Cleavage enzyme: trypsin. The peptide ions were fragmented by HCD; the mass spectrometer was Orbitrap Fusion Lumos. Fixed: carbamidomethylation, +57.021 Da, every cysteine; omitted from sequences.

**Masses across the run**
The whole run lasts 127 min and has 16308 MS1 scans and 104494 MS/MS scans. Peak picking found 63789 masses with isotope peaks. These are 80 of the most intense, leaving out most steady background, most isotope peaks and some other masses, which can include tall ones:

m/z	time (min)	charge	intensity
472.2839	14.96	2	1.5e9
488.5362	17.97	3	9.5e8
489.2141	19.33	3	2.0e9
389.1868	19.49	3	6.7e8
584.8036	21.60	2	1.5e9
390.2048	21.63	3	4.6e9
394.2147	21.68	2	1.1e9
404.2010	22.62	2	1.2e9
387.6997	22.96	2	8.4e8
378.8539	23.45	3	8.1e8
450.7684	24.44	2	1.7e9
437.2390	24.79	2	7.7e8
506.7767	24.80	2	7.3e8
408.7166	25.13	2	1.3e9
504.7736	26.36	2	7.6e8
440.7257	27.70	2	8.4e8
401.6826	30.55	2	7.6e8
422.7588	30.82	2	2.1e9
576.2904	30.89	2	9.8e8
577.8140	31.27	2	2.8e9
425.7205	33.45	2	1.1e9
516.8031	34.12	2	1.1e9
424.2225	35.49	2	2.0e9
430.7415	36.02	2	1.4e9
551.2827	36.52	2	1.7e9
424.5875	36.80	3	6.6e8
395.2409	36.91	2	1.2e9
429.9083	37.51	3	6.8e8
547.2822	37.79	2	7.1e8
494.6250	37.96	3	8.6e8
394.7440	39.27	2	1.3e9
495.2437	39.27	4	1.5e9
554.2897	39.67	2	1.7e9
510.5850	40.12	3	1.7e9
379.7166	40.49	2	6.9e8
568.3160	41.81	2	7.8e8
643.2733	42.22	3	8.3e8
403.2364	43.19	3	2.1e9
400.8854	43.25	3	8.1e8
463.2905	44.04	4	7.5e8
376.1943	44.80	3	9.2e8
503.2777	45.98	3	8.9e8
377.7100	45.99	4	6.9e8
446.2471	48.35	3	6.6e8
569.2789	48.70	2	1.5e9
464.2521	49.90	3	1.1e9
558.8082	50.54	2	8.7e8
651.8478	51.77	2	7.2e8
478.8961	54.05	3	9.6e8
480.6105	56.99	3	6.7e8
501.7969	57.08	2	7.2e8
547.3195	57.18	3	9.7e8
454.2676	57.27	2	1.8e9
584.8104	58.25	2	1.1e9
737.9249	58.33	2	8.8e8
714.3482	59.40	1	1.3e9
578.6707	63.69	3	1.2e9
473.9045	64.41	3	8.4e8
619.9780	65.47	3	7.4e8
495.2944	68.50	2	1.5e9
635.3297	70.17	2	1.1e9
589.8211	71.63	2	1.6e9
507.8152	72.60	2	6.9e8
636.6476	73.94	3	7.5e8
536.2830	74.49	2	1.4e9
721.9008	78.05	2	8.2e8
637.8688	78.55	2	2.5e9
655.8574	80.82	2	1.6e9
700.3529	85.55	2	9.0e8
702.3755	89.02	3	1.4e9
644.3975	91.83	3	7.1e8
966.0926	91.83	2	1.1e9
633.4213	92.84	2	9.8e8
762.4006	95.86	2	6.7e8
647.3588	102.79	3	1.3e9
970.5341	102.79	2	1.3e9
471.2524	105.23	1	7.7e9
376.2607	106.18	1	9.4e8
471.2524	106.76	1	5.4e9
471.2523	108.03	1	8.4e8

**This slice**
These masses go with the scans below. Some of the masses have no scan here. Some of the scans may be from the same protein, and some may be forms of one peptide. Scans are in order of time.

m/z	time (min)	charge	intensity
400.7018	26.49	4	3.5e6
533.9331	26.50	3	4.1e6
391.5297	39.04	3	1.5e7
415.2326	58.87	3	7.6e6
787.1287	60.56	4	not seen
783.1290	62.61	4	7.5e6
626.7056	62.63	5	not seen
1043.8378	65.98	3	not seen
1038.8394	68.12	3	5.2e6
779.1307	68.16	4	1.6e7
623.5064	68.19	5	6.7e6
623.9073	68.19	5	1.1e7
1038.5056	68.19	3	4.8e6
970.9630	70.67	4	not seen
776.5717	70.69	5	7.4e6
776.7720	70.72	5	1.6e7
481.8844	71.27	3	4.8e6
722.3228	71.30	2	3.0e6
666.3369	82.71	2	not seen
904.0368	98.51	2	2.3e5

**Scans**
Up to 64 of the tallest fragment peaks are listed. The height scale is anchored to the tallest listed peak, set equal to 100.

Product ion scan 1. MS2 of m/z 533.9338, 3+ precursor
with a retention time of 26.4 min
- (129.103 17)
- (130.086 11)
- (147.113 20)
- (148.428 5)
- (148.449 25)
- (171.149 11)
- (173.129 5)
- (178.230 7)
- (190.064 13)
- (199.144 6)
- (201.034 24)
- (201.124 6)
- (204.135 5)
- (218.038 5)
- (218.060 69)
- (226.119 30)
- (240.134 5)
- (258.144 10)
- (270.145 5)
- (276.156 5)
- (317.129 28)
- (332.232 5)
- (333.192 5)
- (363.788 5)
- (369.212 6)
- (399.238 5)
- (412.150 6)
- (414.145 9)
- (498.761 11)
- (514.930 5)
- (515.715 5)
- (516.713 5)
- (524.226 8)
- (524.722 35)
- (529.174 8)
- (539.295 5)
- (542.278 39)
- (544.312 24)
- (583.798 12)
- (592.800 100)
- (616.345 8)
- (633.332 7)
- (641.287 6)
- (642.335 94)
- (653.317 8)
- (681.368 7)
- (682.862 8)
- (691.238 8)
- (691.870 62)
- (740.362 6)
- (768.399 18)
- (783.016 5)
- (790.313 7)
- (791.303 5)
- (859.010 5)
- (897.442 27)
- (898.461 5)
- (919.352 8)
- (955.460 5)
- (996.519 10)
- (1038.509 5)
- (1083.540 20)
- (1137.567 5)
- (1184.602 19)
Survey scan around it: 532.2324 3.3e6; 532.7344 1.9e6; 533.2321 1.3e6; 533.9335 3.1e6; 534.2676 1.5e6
Proposed peptide: GCVVTSVESHPDGKK
Reliability: confident, 99%
Could also be: none
Explained peaks:
y1-H2O+	129.103
y1-NH3+	130.086
y1+	147.113
internal VV-CO	171.149
internal VT-CO	173.129
a2+	190.064
internal VV	199.144
internal VT	201.124
b2+	218.060
b3+	317.129
y3+	332.232
y9++	498.761
y14+++	514.930
y10++	542.278
y5+	544.312
y11-H2O++	583.798
y11++	592.800
y12-H2O++	633.332
y12++	642.335
y6+	681.368
y13-H2O++	682.862
y13++	691.870
y7+	768.399
y8+	897.442
y9+	996.519
y10+	1083.540
y11+	1184.602

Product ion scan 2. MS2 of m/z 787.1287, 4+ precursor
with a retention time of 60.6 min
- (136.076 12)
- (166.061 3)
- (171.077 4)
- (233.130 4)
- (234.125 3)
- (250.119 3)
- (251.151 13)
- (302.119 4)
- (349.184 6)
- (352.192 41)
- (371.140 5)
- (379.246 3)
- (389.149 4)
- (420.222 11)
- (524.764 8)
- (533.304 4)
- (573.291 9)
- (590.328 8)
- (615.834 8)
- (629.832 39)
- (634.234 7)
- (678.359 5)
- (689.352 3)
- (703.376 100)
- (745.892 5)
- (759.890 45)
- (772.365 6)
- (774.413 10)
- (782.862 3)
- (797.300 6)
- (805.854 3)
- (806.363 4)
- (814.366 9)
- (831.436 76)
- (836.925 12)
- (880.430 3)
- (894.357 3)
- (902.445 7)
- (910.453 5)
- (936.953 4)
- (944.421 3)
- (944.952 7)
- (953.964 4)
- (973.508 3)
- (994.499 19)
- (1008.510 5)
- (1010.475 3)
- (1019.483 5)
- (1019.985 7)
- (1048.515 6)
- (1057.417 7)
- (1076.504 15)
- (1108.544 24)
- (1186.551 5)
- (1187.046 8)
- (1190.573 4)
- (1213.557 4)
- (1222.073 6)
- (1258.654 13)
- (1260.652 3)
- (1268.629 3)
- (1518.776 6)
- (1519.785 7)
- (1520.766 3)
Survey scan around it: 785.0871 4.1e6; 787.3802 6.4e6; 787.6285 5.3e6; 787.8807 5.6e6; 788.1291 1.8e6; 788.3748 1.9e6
Proposed peptide: IHKPHFCQPLPYPGM(+15.99)SMNYGAP(+15.99)GLASSR
Reliability: probable, 90%
Could also be: IHKPHFCQPLPYPGMSM(+15.99)NYGAP(+15.99)GLASSR [unlikely, 10%]
Same sequence; the site is what is uncertain.
Explained peaks under the best match:
imm Y	136.076
internal P(+15.99)G	171.077
b2+	251.151
internal PGM(+15.99)	302.119
y3+	349.184
y7++	352.192
b3+	379.246
internal PGM(+15.99)S	389.149
y4+	420.222
b8++	524.764
y5+	533.304
b9++	573.291
y6+	590.328
b10++	629.832
internal PGM(+15.99)SMN	634.234
b11++	678.359
y7+	703.376
b12++	759.890
b19+++	772.365
y8+	774.413
y16-NH3++	805.854
y16++	814.366
y9+	831.436
b14++	836.925
b7-H2O+	902.445
b15++	910.453
y18++	944.421
b16-H2O++	944.952
b16++	953.964
y10+	994.499
b17-H2O++	1010.475
b17++	1019.483
b17++ iso1	1019.985
b8+	1048.515
b18++	1076.504
y11+	1108.544
b20++	1186.551
b20++ iso1	1187.046
b21-NH3++	1213.557
b21++	1222.073
b10+	1258.654
b12+	1518.776
b12+ iso1	1519.785

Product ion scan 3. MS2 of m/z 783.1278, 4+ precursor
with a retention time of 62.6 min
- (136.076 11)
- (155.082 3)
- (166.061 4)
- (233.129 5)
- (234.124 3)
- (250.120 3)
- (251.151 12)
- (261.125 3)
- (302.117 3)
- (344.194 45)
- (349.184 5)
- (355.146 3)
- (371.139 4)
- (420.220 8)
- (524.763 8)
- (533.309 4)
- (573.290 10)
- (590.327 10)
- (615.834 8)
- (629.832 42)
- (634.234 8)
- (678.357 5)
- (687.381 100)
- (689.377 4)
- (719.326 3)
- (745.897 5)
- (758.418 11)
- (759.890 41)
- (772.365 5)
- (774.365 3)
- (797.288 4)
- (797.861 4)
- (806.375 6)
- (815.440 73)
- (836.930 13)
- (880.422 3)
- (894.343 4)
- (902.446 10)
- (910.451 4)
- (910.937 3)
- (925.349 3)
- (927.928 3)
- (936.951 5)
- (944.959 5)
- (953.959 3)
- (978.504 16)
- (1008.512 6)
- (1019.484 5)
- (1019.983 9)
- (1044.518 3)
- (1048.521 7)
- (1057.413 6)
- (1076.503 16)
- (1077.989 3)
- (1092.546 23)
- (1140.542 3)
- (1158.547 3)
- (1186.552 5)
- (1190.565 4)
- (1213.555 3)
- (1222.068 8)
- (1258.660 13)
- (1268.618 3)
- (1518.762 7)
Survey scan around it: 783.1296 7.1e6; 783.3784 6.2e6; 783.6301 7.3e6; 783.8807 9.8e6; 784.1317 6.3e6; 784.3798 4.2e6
Compared with scan 2, the neutral mass is about 16.00 Da lighter. The peaks in common include that scan's b18++, b19+++, b20++, b21++, y3+, y4+, y5+ and y6+. Shifted by that mass, divided by the ion's charge: scan 2's y7+ to 687.381, y7++ to 344.194, y8+ to 758.418, y9+ to 815.440, y10+ to 978.504.
Proposed peptide: IHKPHFCQPLPYPGM(+15.99)SMNYGAPGLASSR
Reliability: probable, 90%
Could also be: IHKPHFCQPLPYPGMSM(+15.99)NYGAPGLASSR [unlikely, 10%]
Same sequence; the site is what is uncertain.
Explained peaks under the best match:
imm Y	136.076
internal PG	155.082
internal PY-CO	233.129
b2+	251.151
internal PY	261.125
internal PGM(+15.99)	302.117
y7++	344.194
y3+	349.184
y4+	420.220
b8++	524.763
y5+	533.309
b9++	573.290
y6+	590.327
b10++	629.832
internal PGM(+15.99)SMN	634.234
b11++	678.357
y7+	687.381
y8+	758.418
b12++	759.890
b19+++	772.365
y16-CH4SO++	774.365
y16-NH3++	797.861
y16++	806.375
y9+	815.440
b14++	836.930
b7-H2O+	902.446
b15++	910.451
b16-H2O++	944.959
b16++	953.959
y10+	978.504
b17++	1019.484
b17++ iso1	1019.983
b8+	1048.521
b18++	1076.503
y11+	1092.546
b20++	1186.552
b21-NH3++	1213.555
b21++	1222.068
b10+	1258.660
b12+	1518.762

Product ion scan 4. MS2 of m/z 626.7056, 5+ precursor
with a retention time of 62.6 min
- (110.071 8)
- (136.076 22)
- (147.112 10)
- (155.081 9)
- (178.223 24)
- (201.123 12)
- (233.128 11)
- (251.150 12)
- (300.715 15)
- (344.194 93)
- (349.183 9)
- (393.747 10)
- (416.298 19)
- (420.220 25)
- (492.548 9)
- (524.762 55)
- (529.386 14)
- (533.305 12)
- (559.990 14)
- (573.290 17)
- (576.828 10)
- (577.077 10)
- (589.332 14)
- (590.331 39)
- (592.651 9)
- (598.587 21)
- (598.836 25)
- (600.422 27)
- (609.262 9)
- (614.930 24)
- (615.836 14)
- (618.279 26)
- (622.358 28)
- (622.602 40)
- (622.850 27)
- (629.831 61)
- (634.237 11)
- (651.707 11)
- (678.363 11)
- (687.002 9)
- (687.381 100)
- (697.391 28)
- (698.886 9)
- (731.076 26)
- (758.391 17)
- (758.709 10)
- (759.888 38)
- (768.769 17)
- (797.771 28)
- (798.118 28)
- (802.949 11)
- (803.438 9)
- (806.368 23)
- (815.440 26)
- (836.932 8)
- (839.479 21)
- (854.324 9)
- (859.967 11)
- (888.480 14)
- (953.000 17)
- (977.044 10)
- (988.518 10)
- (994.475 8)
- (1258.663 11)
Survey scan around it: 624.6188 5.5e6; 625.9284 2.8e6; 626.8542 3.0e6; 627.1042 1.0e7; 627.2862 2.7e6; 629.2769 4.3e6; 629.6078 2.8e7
The same neutral mass as scan 3, in a different charge state and at about the same time. A modification may sit on another residue here, which would move the fragments between the two sites. Recurring here: that scan's y3+, y4+, y5+, y6+, y7+, y7++, y9+ and y16++.
Proposed peptide: IHKPHFCQPLPYPGMSM(+15.99)NYGAPGLASSR
Reliability: possible, 55%
Could also be: IHKPHFCQPLPYPGM(+15.99)SMNYGAPGLASSR [unlikely, 35%]
Same sequence; the site is what is uncertain.
Explained peaks under the best match:
imm H	110.071
imm Y	136.076
internal PG	155.081
b2+	251.150
y7++	344.194
y3+	349.183
y4+	420.220
b8++	524.762
y5+	533.305
b9++	573.290
y6+	590.331
b10++	629.831
internal PGMSM(+15.99)N	634.237
b11++	678.363
y7+	687.381
b12++	759.888
y16++	806.368
y9+	815.440
b14++	836.932
b10+	1258.663

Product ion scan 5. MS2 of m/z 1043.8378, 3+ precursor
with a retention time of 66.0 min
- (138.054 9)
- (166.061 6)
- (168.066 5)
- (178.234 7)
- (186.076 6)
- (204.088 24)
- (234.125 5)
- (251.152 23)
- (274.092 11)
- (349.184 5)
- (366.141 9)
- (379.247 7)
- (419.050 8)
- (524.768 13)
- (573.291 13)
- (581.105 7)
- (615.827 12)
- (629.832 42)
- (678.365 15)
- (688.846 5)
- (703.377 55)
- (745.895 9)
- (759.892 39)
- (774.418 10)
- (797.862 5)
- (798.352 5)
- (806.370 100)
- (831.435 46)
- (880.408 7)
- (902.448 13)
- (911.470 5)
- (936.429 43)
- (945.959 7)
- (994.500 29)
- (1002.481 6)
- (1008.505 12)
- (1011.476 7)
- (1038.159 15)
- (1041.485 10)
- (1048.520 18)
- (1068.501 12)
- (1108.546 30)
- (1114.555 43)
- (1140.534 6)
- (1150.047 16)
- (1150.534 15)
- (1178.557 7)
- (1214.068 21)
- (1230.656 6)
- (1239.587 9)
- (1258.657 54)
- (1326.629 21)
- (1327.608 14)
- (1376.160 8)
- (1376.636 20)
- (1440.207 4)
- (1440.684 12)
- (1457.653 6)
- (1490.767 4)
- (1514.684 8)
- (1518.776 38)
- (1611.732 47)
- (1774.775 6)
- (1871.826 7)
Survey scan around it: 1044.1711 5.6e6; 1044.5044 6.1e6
Same neutral mass as scan 3, at another charge, but 3 min later. A modification may sit on another residue here, which would move the fragments between the two sites. Recurring here: scan 3's b9++, b10+, b10++, b11++, b12+, b12++, y3+ and y16++.
Proposed peptide: IHKPHFCQPLPYPGMSMNYGAP(+15.99)GLASSR
Reliability: confident, 99%
Could also be: none
Explained peaks:
b2+	251.152
y3+	349.184
b3+	379.247
b8++	524.768
b9++	573.291
b10++	629.832
b11++	678.365
y7+	703.377
b12++	759.892
y8+	774.418
y16-NH3++	797.862
y16++	806.370
y9+	831.435
b15++	902.448
y18++	936.429
b16++	945.959
y10+	994.500
b17-H2O++	1002.481
precursor-NH3+++	1038.159
b8+	1048.520
b18++	1068.501
y11+	1108.546
b19++	1150.047
b20++	1178.557
b21++	1214.068
a10+	1230.656
y12+	1239.587
b10+	1258.657
y13+	1326.629
y24++	1327.608
y14+	1457.653
y15+	1514.684
b12+	1518.776
y16+	1611.732

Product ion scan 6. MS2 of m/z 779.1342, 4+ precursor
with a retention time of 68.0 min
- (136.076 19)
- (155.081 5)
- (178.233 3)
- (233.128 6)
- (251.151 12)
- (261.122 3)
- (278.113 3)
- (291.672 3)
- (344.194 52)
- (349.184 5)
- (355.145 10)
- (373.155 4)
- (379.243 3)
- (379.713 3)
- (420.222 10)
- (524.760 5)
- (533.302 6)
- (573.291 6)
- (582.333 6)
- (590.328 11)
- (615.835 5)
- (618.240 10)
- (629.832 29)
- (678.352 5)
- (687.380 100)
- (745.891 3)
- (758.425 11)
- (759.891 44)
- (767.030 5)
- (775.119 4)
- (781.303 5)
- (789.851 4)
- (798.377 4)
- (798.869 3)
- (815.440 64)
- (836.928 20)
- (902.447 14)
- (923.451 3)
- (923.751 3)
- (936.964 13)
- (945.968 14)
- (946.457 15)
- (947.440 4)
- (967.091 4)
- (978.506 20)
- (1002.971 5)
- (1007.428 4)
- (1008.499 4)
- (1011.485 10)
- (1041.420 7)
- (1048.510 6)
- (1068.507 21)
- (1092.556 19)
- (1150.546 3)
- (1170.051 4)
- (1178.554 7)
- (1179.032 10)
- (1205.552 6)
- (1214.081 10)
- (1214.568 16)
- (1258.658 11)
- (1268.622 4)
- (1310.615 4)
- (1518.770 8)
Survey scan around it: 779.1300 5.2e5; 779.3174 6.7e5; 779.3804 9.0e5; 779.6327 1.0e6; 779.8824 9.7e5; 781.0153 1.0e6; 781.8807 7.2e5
Compared with scan 3, the neutral mass is about 15.97 Da lighter. Recurring here: scan 3's y5+, y6+, y7+, y7++, y8+, y9+, y10+ and y11+. Moved by the same mass, divided by the ion's charge: that scan's b15++ to 902.447, b16++ to 945.968, b17++ to 1011.485, b18++ to 1068.507, b19+++ to 767.030.
Proposed peptide: IHKPHFCQPLPYPGMSMNYGAPGLASSR
Reliability: confident, 99%
Could also be: none
Explained peaks:
imm Y	136.076
internal PG	155.081
b2+	251.151
internal NY	278.113
y7++	344.194
y3+	349.184
internal PGMS	373.155
b3+	379.243
y8++	379.713
y4+	420.222
b8++	524.760
y5+	533.302
b9++	573.291
y6+	590.328
internal PGMSMN	618.240
b10++	629.832
b11++	678.352
y7+	687.380
y8+	758.425
b12++	759.891
b19+++	767.030
y16-NH3++	789.851
y16++	798.377
y9+	815.440
b14++	836.928
b15++	902.447
b16-H2O++	936.964
b16++	945.968
y10+	978.506
b17-NH3++	1002.971
b17++	1011.485
b8+	1048.510
b18++	1068.507
y11+	1092.556
b20-NH3++	1170.051
b20++	1178.554
b21++	1214.081
b10+	1258.658
y13+	1310.615
b12+	1518.770

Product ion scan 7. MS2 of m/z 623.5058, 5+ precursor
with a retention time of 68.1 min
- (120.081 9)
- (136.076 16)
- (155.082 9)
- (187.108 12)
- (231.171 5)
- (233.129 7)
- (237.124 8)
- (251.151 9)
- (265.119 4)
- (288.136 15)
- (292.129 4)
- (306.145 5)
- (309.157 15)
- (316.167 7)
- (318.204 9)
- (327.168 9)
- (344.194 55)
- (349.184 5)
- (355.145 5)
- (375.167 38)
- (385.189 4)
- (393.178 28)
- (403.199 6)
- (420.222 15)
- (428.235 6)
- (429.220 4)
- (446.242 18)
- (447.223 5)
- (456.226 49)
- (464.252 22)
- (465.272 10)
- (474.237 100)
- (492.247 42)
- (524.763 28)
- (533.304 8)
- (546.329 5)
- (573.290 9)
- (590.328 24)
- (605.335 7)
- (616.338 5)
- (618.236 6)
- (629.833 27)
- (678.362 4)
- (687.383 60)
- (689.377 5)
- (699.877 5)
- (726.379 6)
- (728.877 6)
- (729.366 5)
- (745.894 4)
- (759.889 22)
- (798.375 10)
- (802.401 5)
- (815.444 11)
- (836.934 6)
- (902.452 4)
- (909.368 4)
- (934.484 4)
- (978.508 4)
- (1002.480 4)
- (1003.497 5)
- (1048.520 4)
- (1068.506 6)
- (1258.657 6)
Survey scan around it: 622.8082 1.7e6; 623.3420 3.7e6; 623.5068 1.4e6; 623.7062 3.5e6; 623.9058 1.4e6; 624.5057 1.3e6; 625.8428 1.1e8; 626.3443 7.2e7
The same neutral mass as scan 6, in a different charge state and at about the same time. Shared peaks include that scan's y4+, y5+, y6+, y7+, y7++, y9+, y10+ and y16++.
Proposed peptide: IHKPHFCQPLPYPGMSMNYGAPGLASSR
Reliability: confident, 99%
Could also be: none
Explained peaks:
imm F	120.081
imm Y	136.076
internal PG	155.082
b2+	251.151
internal YGA	292.129
y7++	344.194
y3+	349.184
y4-NH3+	403.199
y4+	420.222
b8++	524.763
y5+	533.304
b9++	573.290
y6+	590.328
internal PGMSMN	618.236
b10++	629.833
b11++	678.362
y7+	687.383
b12++	759.889
y16++	798.375
y9+	815.444
b14++	836.934
b15++	902.452
y10+	978.508
b17-H2O++	1002.480
b8+	1048.520
b18++	1068.506
b10+	1258.657

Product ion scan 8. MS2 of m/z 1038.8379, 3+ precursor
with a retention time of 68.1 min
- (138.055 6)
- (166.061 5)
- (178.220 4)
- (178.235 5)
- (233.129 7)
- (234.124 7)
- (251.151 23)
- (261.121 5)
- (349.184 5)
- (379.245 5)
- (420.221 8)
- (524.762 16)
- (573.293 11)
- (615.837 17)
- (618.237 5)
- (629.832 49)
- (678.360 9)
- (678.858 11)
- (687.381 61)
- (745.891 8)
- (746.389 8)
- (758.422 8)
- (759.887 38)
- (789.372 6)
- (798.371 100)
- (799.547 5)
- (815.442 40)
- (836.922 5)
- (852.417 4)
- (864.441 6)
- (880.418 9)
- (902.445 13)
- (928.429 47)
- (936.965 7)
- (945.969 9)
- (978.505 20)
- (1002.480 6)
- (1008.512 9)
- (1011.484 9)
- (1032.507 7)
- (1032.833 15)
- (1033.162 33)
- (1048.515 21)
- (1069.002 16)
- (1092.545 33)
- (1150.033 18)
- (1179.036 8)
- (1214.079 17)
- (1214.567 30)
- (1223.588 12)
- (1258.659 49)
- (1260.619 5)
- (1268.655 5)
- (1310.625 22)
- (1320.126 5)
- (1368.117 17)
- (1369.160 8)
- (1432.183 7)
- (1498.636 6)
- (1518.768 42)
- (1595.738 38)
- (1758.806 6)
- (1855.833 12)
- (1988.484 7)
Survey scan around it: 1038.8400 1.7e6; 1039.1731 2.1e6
Proposed peptide: IHKPHFCQPLPYPGMSMNYGAPGLASSR at M+1
Reliability: confident, 99%
Could also be: none
Explained peaks:
b2+	251.151
y3+	349.184
b3+	379.245
y4+	420.221
b8++	524.762
b9++	573.293
internal PGMSMN	618.237
b10++	629.832
b11++	678.360
b11++ iso1	678.858
y7+	687.381
y8+	758.422
b12++	759.887
y16-H2O++	789.372
y16++	798.371
y9+	815.442
b14++	836.922
b15++	902.445
y18++	928.429
b16-H2O++	936.965
b16++	945.969
y10+	978.505
b17-H2O++	1002.480
b17++	1011.484
precursor-H2O+++	1032.507
precursor-NH3+++	1032.833
precursor-NH3+++ iso1	1033.162
b8+	1048.515
y11+	1092.545
b19++	1150.033
b21++	1214.079
y12+	1223.588
b10+	1258.659
y13+	1310.625
y25++	1368.117
y26++	1432.183
b12+	1518.768
y16+	1595.738
y17+	1758.806
y18+	1855.833

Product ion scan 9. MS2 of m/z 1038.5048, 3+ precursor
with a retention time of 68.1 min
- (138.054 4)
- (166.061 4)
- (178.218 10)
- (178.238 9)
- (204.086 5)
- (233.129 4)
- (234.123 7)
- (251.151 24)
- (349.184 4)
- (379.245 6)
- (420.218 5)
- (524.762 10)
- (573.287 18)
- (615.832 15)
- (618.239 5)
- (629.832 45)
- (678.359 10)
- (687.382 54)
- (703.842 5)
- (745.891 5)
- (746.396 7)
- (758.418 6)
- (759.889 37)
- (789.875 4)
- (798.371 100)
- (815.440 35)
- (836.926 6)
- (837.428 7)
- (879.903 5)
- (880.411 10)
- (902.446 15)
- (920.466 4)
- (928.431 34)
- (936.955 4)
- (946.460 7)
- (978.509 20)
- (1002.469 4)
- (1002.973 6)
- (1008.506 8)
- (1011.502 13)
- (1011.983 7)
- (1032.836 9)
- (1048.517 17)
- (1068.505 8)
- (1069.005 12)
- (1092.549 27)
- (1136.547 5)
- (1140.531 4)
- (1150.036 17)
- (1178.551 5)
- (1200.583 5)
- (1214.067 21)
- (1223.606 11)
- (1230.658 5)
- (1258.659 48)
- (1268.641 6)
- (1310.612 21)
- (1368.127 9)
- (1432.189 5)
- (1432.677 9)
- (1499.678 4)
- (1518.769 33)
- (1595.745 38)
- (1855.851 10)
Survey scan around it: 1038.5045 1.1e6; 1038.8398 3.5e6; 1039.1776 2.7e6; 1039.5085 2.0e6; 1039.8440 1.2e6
The same neutral mass as scan 7, in a different charge state and at about the same time. Recurring here: that scan's b15++, b18++, y3+, y4+, y7+, y9+, y10+ and y16++.
Proposed peptide: IHKPHFCQPLPYPGMSMNYGAPGLASSR
Reliability: confident, 99%
Could also be: none
Explained peaks:
b2+	251.151
y3+	349.184
b3+	379.245
y4+	420.218
b8++	524.762
b9++	573.287
internal PGMSMN	618.239
b10++	629.832
b11++	678.359
y7+	687.382
y8+	758.418
b12++	759.889
y16++	798.371
y9+	815.440
b14++	836.926
b14++ iso1	837.428
y17++	879.903
b15++	902.446
b7+	920.466
y18++	928.431
b16-H2O++	936.955
y10+	978.509
b17-H2O++	1002.469
b17-NH3++	1002.973
precursor-NH3+++	1032.836
b8+	1048.517
b18++	1068.505
b18++ iso1	1069.005
y11+	1092.549
b19++	1150.036
b20++	1178.551
b21++	1214.067
a10+	1230.658
b10+	1258.659
y13+	1310.612
y25++	1368.127
y26++	1432.189
b12+	1518.769
y16+	1595.745
y18+	1855.851

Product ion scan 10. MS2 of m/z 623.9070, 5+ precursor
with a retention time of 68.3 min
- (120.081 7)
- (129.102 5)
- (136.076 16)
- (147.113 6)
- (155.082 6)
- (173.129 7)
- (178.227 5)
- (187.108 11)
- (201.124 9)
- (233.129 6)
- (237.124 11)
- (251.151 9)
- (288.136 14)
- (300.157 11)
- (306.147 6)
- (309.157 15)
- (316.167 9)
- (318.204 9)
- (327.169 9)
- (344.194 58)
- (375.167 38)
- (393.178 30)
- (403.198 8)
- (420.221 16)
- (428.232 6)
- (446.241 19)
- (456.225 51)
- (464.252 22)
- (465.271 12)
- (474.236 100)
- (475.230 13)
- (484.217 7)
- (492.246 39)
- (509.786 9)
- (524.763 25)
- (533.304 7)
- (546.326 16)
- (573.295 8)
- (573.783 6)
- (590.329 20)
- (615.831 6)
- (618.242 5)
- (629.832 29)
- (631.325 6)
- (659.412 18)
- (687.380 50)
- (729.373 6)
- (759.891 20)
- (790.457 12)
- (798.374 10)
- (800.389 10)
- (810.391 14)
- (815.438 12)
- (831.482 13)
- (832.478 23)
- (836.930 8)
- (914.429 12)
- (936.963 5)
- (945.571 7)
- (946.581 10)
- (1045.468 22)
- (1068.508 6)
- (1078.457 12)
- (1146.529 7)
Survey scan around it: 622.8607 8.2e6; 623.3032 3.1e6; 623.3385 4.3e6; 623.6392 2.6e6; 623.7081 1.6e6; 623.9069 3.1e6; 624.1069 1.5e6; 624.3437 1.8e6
Proposed peptide: IHKPHFCQPLPYPGMSMNYGAPGLASSR at M+2
Reliability: probable, 90%
Could also be: none
Explained peaks:
imm F	120.081
imm Y	136.076
b2+	251.151
y7++	344.194
y4-NH3+	403.198
y4+	420.221
b8++	524.763
y5+	533.304
b9++	573.295
y6+	590.329
internal PGMSMN	618.242
b10++	629.832
y7+	687.380
b12++	759.891
y16++	798.374
y9+	815.438
b14++	836.930
b16-H2O++	936.963
b18++	1068.508

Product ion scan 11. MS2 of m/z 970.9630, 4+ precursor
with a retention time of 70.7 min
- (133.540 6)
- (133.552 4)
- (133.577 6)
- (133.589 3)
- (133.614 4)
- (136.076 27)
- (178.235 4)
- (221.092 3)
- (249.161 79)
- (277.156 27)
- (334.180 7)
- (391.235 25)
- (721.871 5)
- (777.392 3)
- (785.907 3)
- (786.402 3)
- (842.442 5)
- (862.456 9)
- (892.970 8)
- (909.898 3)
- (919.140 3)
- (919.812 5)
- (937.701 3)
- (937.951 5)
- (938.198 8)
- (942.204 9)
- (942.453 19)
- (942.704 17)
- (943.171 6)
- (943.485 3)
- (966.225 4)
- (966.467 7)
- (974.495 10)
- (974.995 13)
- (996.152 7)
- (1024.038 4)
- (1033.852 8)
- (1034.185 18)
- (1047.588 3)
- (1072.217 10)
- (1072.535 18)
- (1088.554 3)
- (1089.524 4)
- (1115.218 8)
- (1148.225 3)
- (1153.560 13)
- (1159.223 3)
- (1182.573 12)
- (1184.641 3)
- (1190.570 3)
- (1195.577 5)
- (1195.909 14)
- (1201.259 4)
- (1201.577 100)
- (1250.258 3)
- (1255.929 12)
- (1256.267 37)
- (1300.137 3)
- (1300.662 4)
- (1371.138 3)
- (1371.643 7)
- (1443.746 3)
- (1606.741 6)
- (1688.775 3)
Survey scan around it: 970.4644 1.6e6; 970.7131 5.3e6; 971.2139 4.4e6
Proposed peptide: IYGSDEDLCARPYYEVYTIQGNSHGKPCTIPFK at M+2
Reliability: confident, 99%
Could also be: none
Explained peaks:
imm Y	136.076
a2+	249.161
b2+	277.156
b3+	334.180
y3+	391.235
y13++	721.871
y14-NH3++	777.392
y14++	785.907
y14++ iso1	786.402
y15++	842.442
y7+	862.456
y16++	892.970
y23+++	919.140
y32++++	942.204
y32++++ iso1	942.453
y32++++ iso2	942.704
precursor-NH3++++	966.225
precursor-NH3++++ iso1	966.467
y17++	974.495
y17++ iso1	974.995
y25+++	996.152
y18++	1024.038
y26+++	1033.852
y26+++ iso1	1034.185
y9+	1047.588
y27+++	1072.217
y19++	1088.554
y28+++	1115.218
y29+++	1153.560
y30+++	1182.573
y10+	1184.641
b31+++	1195.909
y31+++	1201.577
y32+++	1255.929
y32+++ iso1	1256.267
y22++	1300.137

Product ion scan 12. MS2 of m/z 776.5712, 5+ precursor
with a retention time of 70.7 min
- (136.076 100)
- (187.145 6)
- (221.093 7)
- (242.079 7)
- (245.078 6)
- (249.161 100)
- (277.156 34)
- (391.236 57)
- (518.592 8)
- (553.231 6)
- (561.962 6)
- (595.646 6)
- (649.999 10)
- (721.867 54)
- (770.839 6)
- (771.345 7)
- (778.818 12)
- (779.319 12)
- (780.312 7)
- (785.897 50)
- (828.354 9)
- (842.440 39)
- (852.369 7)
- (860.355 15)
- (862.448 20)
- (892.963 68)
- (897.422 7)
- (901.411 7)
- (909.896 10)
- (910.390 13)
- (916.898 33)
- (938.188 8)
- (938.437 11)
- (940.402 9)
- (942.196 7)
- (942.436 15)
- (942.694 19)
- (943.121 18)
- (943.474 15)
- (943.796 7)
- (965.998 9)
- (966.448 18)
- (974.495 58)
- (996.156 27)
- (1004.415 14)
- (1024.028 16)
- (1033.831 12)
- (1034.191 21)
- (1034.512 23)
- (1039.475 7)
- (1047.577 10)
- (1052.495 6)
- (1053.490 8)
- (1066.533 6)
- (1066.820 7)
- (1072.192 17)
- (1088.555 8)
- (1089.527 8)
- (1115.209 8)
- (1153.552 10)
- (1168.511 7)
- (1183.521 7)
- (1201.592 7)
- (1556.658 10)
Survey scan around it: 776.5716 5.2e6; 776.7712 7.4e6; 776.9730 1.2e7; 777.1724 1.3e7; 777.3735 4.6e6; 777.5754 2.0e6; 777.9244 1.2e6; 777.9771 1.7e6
Proposed peptide: IYGSDEDLCARPYYEVYTIQGNSHGKPCTIPFK
Reliability: confident, 99%
Could also be: none
Explained peaks:
imm Y	136.076
internal YG	221.093
internal DE	245.078
a2+	249.161
b2+	277.156
y3+	391.236
internal PYYE	553.231
y15+++	561.962
y16+++	595.646
y17+++	649.999
y13++	721.867
b13++	770.839
b13++ iso1	771.345
b7+	780.312
y14++	785.897
y15++	842.440
b14++	852.369
y7+	862.448
y16++	892.963
b15++	916.898
y17++	974.495
y25+++	996.156
y18++	1024.028
y9+	1047.577
y27+++	1072.192
y19++	1088.555
y28+++	1115.209
y29+++	1153.552

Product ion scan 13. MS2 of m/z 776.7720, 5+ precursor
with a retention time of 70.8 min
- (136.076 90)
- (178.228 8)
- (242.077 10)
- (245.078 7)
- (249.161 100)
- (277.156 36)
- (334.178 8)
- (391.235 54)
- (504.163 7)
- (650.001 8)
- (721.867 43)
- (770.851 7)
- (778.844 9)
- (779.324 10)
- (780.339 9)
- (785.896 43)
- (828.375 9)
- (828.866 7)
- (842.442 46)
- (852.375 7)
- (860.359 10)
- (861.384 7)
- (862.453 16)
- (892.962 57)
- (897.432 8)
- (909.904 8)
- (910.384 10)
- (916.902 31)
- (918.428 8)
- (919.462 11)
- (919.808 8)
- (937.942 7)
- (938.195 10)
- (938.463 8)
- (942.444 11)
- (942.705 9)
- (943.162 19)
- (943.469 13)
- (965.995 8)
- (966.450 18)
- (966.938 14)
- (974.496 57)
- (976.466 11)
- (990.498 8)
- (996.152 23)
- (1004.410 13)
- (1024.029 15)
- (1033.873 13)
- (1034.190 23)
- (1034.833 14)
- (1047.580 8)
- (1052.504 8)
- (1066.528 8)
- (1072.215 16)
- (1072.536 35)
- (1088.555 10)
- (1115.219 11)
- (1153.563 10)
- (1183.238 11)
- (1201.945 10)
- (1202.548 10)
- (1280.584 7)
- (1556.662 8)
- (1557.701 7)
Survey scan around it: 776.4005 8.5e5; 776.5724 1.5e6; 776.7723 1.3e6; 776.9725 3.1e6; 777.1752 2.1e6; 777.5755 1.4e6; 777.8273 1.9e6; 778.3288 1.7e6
Proposed peptide: IYGSDEDLCARPYYEVYTIQGNSHGKPCTIPFK at M+1
Reliability: confident, 99%
Could also be: none
Explained peaks:
imm Y	136.076
internal DE	245.078
a2+	249.161
b2+	277.156
b3+	334.178
y3+	391.235
y17+++	650.001
y13++	721.867
b13++	770.851
y14++	785.896
y15++	842.442
b14++	852.375
y7+	862.453
y16++	892.962
b15++	916.902
y17-NH3++	965.995
y17++	974.496
y25+++	996.152
y18++	1024.029
y9+	1047.580
y19++	1088.555
y28+++	1115.219
y29+++	1153.563

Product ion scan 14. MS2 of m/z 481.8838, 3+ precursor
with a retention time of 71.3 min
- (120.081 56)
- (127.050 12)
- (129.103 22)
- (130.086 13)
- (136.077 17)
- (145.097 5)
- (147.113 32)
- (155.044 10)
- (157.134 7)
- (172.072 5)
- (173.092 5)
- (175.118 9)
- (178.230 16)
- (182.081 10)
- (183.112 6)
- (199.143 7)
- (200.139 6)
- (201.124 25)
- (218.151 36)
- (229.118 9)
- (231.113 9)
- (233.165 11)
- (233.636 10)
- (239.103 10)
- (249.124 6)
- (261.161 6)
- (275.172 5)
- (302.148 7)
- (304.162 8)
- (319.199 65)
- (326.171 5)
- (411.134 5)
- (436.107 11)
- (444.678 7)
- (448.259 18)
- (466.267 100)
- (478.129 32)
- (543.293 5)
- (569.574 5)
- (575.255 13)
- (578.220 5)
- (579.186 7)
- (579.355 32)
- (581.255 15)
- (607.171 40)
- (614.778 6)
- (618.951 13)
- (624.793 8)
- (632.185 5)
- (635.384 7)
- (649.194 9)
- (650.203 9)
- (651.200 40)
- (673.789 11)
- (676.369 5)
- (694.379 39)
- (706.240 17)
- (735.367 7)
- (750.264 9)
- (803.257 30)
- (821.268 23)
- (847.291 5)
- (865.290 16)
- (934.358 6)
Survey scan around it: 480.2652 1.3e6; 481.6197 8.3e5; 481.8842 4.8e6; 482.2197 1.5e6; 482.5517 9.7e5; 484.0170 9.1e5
Proposed peptide: GNPTVEVDLFTAK, carrying an iron(III) ion in place of three protons (+52.911 Da) at an undetermined site
Reliability: probable, 90%
Could also be: none
Explained peaks:
imm F	120.081
y1-H2O+	129.103
y1-NH3+	130.086
internal TA-CO	145.097
y1+	147.113
b2-NH3+	155.044
b2+	172.072
internal TA	173.092
y2-H2O+	200.139
y2-NH3+	201.124
y2+	218.151
internal DL	229.118
internal FT-H2O	231.113
internal LF-CO	233.165
y4++	233.636
internal FT	249.124
internal LF	261.161
y3+	319.199
y4-H2O+	448.259
y4+	466.267
y5+	579.355
b6+	651.200
y6-H2O+	676.369
y6+	694.379
b7+	750.264
b8+	865.290

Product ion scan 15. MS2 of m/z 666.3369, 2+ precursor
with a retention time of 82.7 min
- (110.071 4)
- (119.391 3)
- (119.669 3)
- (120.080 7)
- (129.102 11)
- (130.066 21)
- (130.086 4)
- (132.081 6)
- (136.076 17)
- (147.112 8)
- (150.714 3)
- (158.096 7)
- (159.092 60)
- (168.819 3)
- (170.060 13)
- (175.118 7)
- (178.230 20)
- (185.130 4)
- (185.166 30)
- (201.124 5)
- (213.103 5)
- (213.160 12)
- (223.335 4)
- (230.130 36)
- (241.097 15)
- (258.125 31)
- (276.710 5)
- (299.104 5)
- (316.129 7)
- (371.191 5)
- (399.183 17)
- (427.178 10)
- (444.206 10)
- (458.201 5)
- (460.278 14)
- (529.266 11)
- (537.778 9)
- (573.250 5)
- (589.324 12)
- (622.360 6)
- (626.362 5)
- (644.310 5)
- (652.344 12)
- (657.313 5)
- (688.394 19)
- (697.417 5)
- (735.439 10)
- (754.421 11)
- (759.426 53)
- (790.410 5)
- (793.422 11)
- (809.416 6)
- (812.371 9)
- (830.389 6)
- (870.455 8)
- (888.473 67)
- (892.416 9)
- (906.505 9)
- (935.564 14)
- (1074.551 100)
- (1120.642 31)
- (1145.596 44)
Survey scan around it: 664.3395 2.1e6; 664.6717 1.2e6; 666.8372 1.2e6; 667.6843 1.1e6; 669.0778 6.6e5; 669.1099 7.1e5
Proposed peptide: WAWEAVEALEK
Reliability: confident, 99%
Could also be: none
Explained peaks:
y1-H2O+	129.102
y1-NH3+	130.086
y1+	147.112
imm W	159.092
internal AL	185.130
a2+	230.130
b2+	258.125
internal WE	316.129
b3+	444.206
y4+	460.278
y9-NH3++	529.266
y9++	537.778
b4+	573.250
y5+	589.324
y6+	688.394
y7+	759.426
y8-H2O+	870.455
y8+	888.473
y9+	1074.551
y10+	1145.596
Looks chimeric with: LVGQSIIAYLQK (2+), giving b2+ 213.160, y5+ 622.360, y6+ 735.439, y8+ 935.564, y10+ 1120.642

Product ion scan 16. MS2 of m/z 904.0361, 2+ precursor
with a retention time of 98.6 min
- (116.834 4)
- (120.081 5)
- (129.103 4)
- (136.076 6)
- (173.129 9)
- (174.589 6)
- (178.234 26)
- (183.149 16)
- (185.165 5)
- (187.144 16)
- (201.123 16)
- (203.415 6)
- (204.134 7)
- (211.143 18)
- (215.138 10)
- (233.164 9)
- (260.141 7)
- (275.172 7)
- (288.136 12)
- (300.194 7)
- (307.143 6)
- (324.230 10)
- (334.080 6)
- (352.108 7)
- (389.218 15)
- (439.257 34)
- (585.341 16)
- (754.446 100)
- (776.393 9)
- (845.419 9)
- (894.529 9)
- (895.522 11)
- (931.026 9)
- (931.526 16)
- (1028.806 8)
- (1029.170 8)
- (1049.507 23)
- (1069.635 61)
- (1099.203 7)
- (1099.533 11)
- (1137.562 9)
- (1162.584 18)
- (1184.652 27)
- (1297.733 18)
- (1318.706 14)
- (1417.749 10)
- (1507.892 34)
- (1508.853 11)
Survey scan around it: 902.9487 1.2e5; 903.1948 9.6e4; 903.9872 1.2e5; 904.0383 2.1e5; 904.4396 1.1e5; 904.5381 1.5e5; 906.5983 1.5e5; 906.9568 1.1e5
Proposed peptide: SLVPLLDPDSGLLVLAGK
Reliability: probable, 90%
Could also be: none
Explained peaks:
y1-H2O+	129.103
a2+	173.129
internal PL-CO	183.149
b2+	201.123
y2+	204.134
internal PL	211.143
y3+	275.172
b3+	300.194
internal PLL	324.230
internal PLLD	439.257
y15++	754.446
precursor-NH3++	895.522
y11+	1069.635
y12+	1184.652
y13+	1297.733
y15+	1507.892

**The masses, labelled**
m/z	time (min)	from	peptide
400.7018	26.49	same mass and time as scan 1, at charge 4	GCVVTSVESHPDGKK
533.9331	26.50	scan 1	GCVVTSVESHPDGKK
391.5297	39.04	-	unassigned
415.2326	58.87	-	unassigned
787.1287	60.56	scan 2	IHKPHFCQPLPYPGM(+15.99)SMNYGAP(+15.99)GLASSR (site uncertain)
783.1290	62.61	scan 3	IHKPHFCQPLPYPGM(+15.99)SMNYGAPGLASSR (site uncertain)
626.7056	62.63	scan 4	IHKPHFCQPLPYPGMSM(+15.99)NYGAPGLASSR (site uncertain)
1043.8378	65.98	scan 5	IHKPHFCQPLPYPGMSMNYGAP(+15.99)GLASSR
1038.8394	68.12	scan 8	IHKPHFCQPLPYPGMSMNYGAPGLASSR at M+1
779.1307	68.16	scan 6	IHKPHFCQPLPYPGMSMNYGAPGLASSR
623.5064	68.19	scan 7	IHKPHFCQPLPYPGMSMNYGAPGLASSR
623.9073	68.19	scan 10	IHKPHFCQPLPYPGMSMNYGAPGLASSR at M+2
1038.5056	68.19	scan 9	IHKPHFCQPLPYPGMSMNYGAPGLASSR
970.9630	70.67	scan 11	IYGSDEDLCARPYYEVYTIQGNSHGKPCTIPFK at M+2
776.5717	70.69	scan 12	IYGSDEDLCARPYYEVYTIQGNSHGKPCTIPFK
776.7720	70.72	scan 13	IYGSDEDLCARPYYEVYTIQGNSHGKPCTIPFK at M+1
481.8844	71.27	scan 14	GNPTVEVDLFTAK plus an iron(III) ion in place of three protons (+52.911 Da), site not determined
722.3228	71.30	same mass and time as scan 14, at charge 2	GNPTVEVDLFTAK, carrying an iron(III) ion in place of three protons (+52.911 Da) at an undetermined site
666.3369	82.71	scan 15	WAWEAVEALEK
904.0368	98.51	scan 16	SLVPLLDPDSGLLVLAGK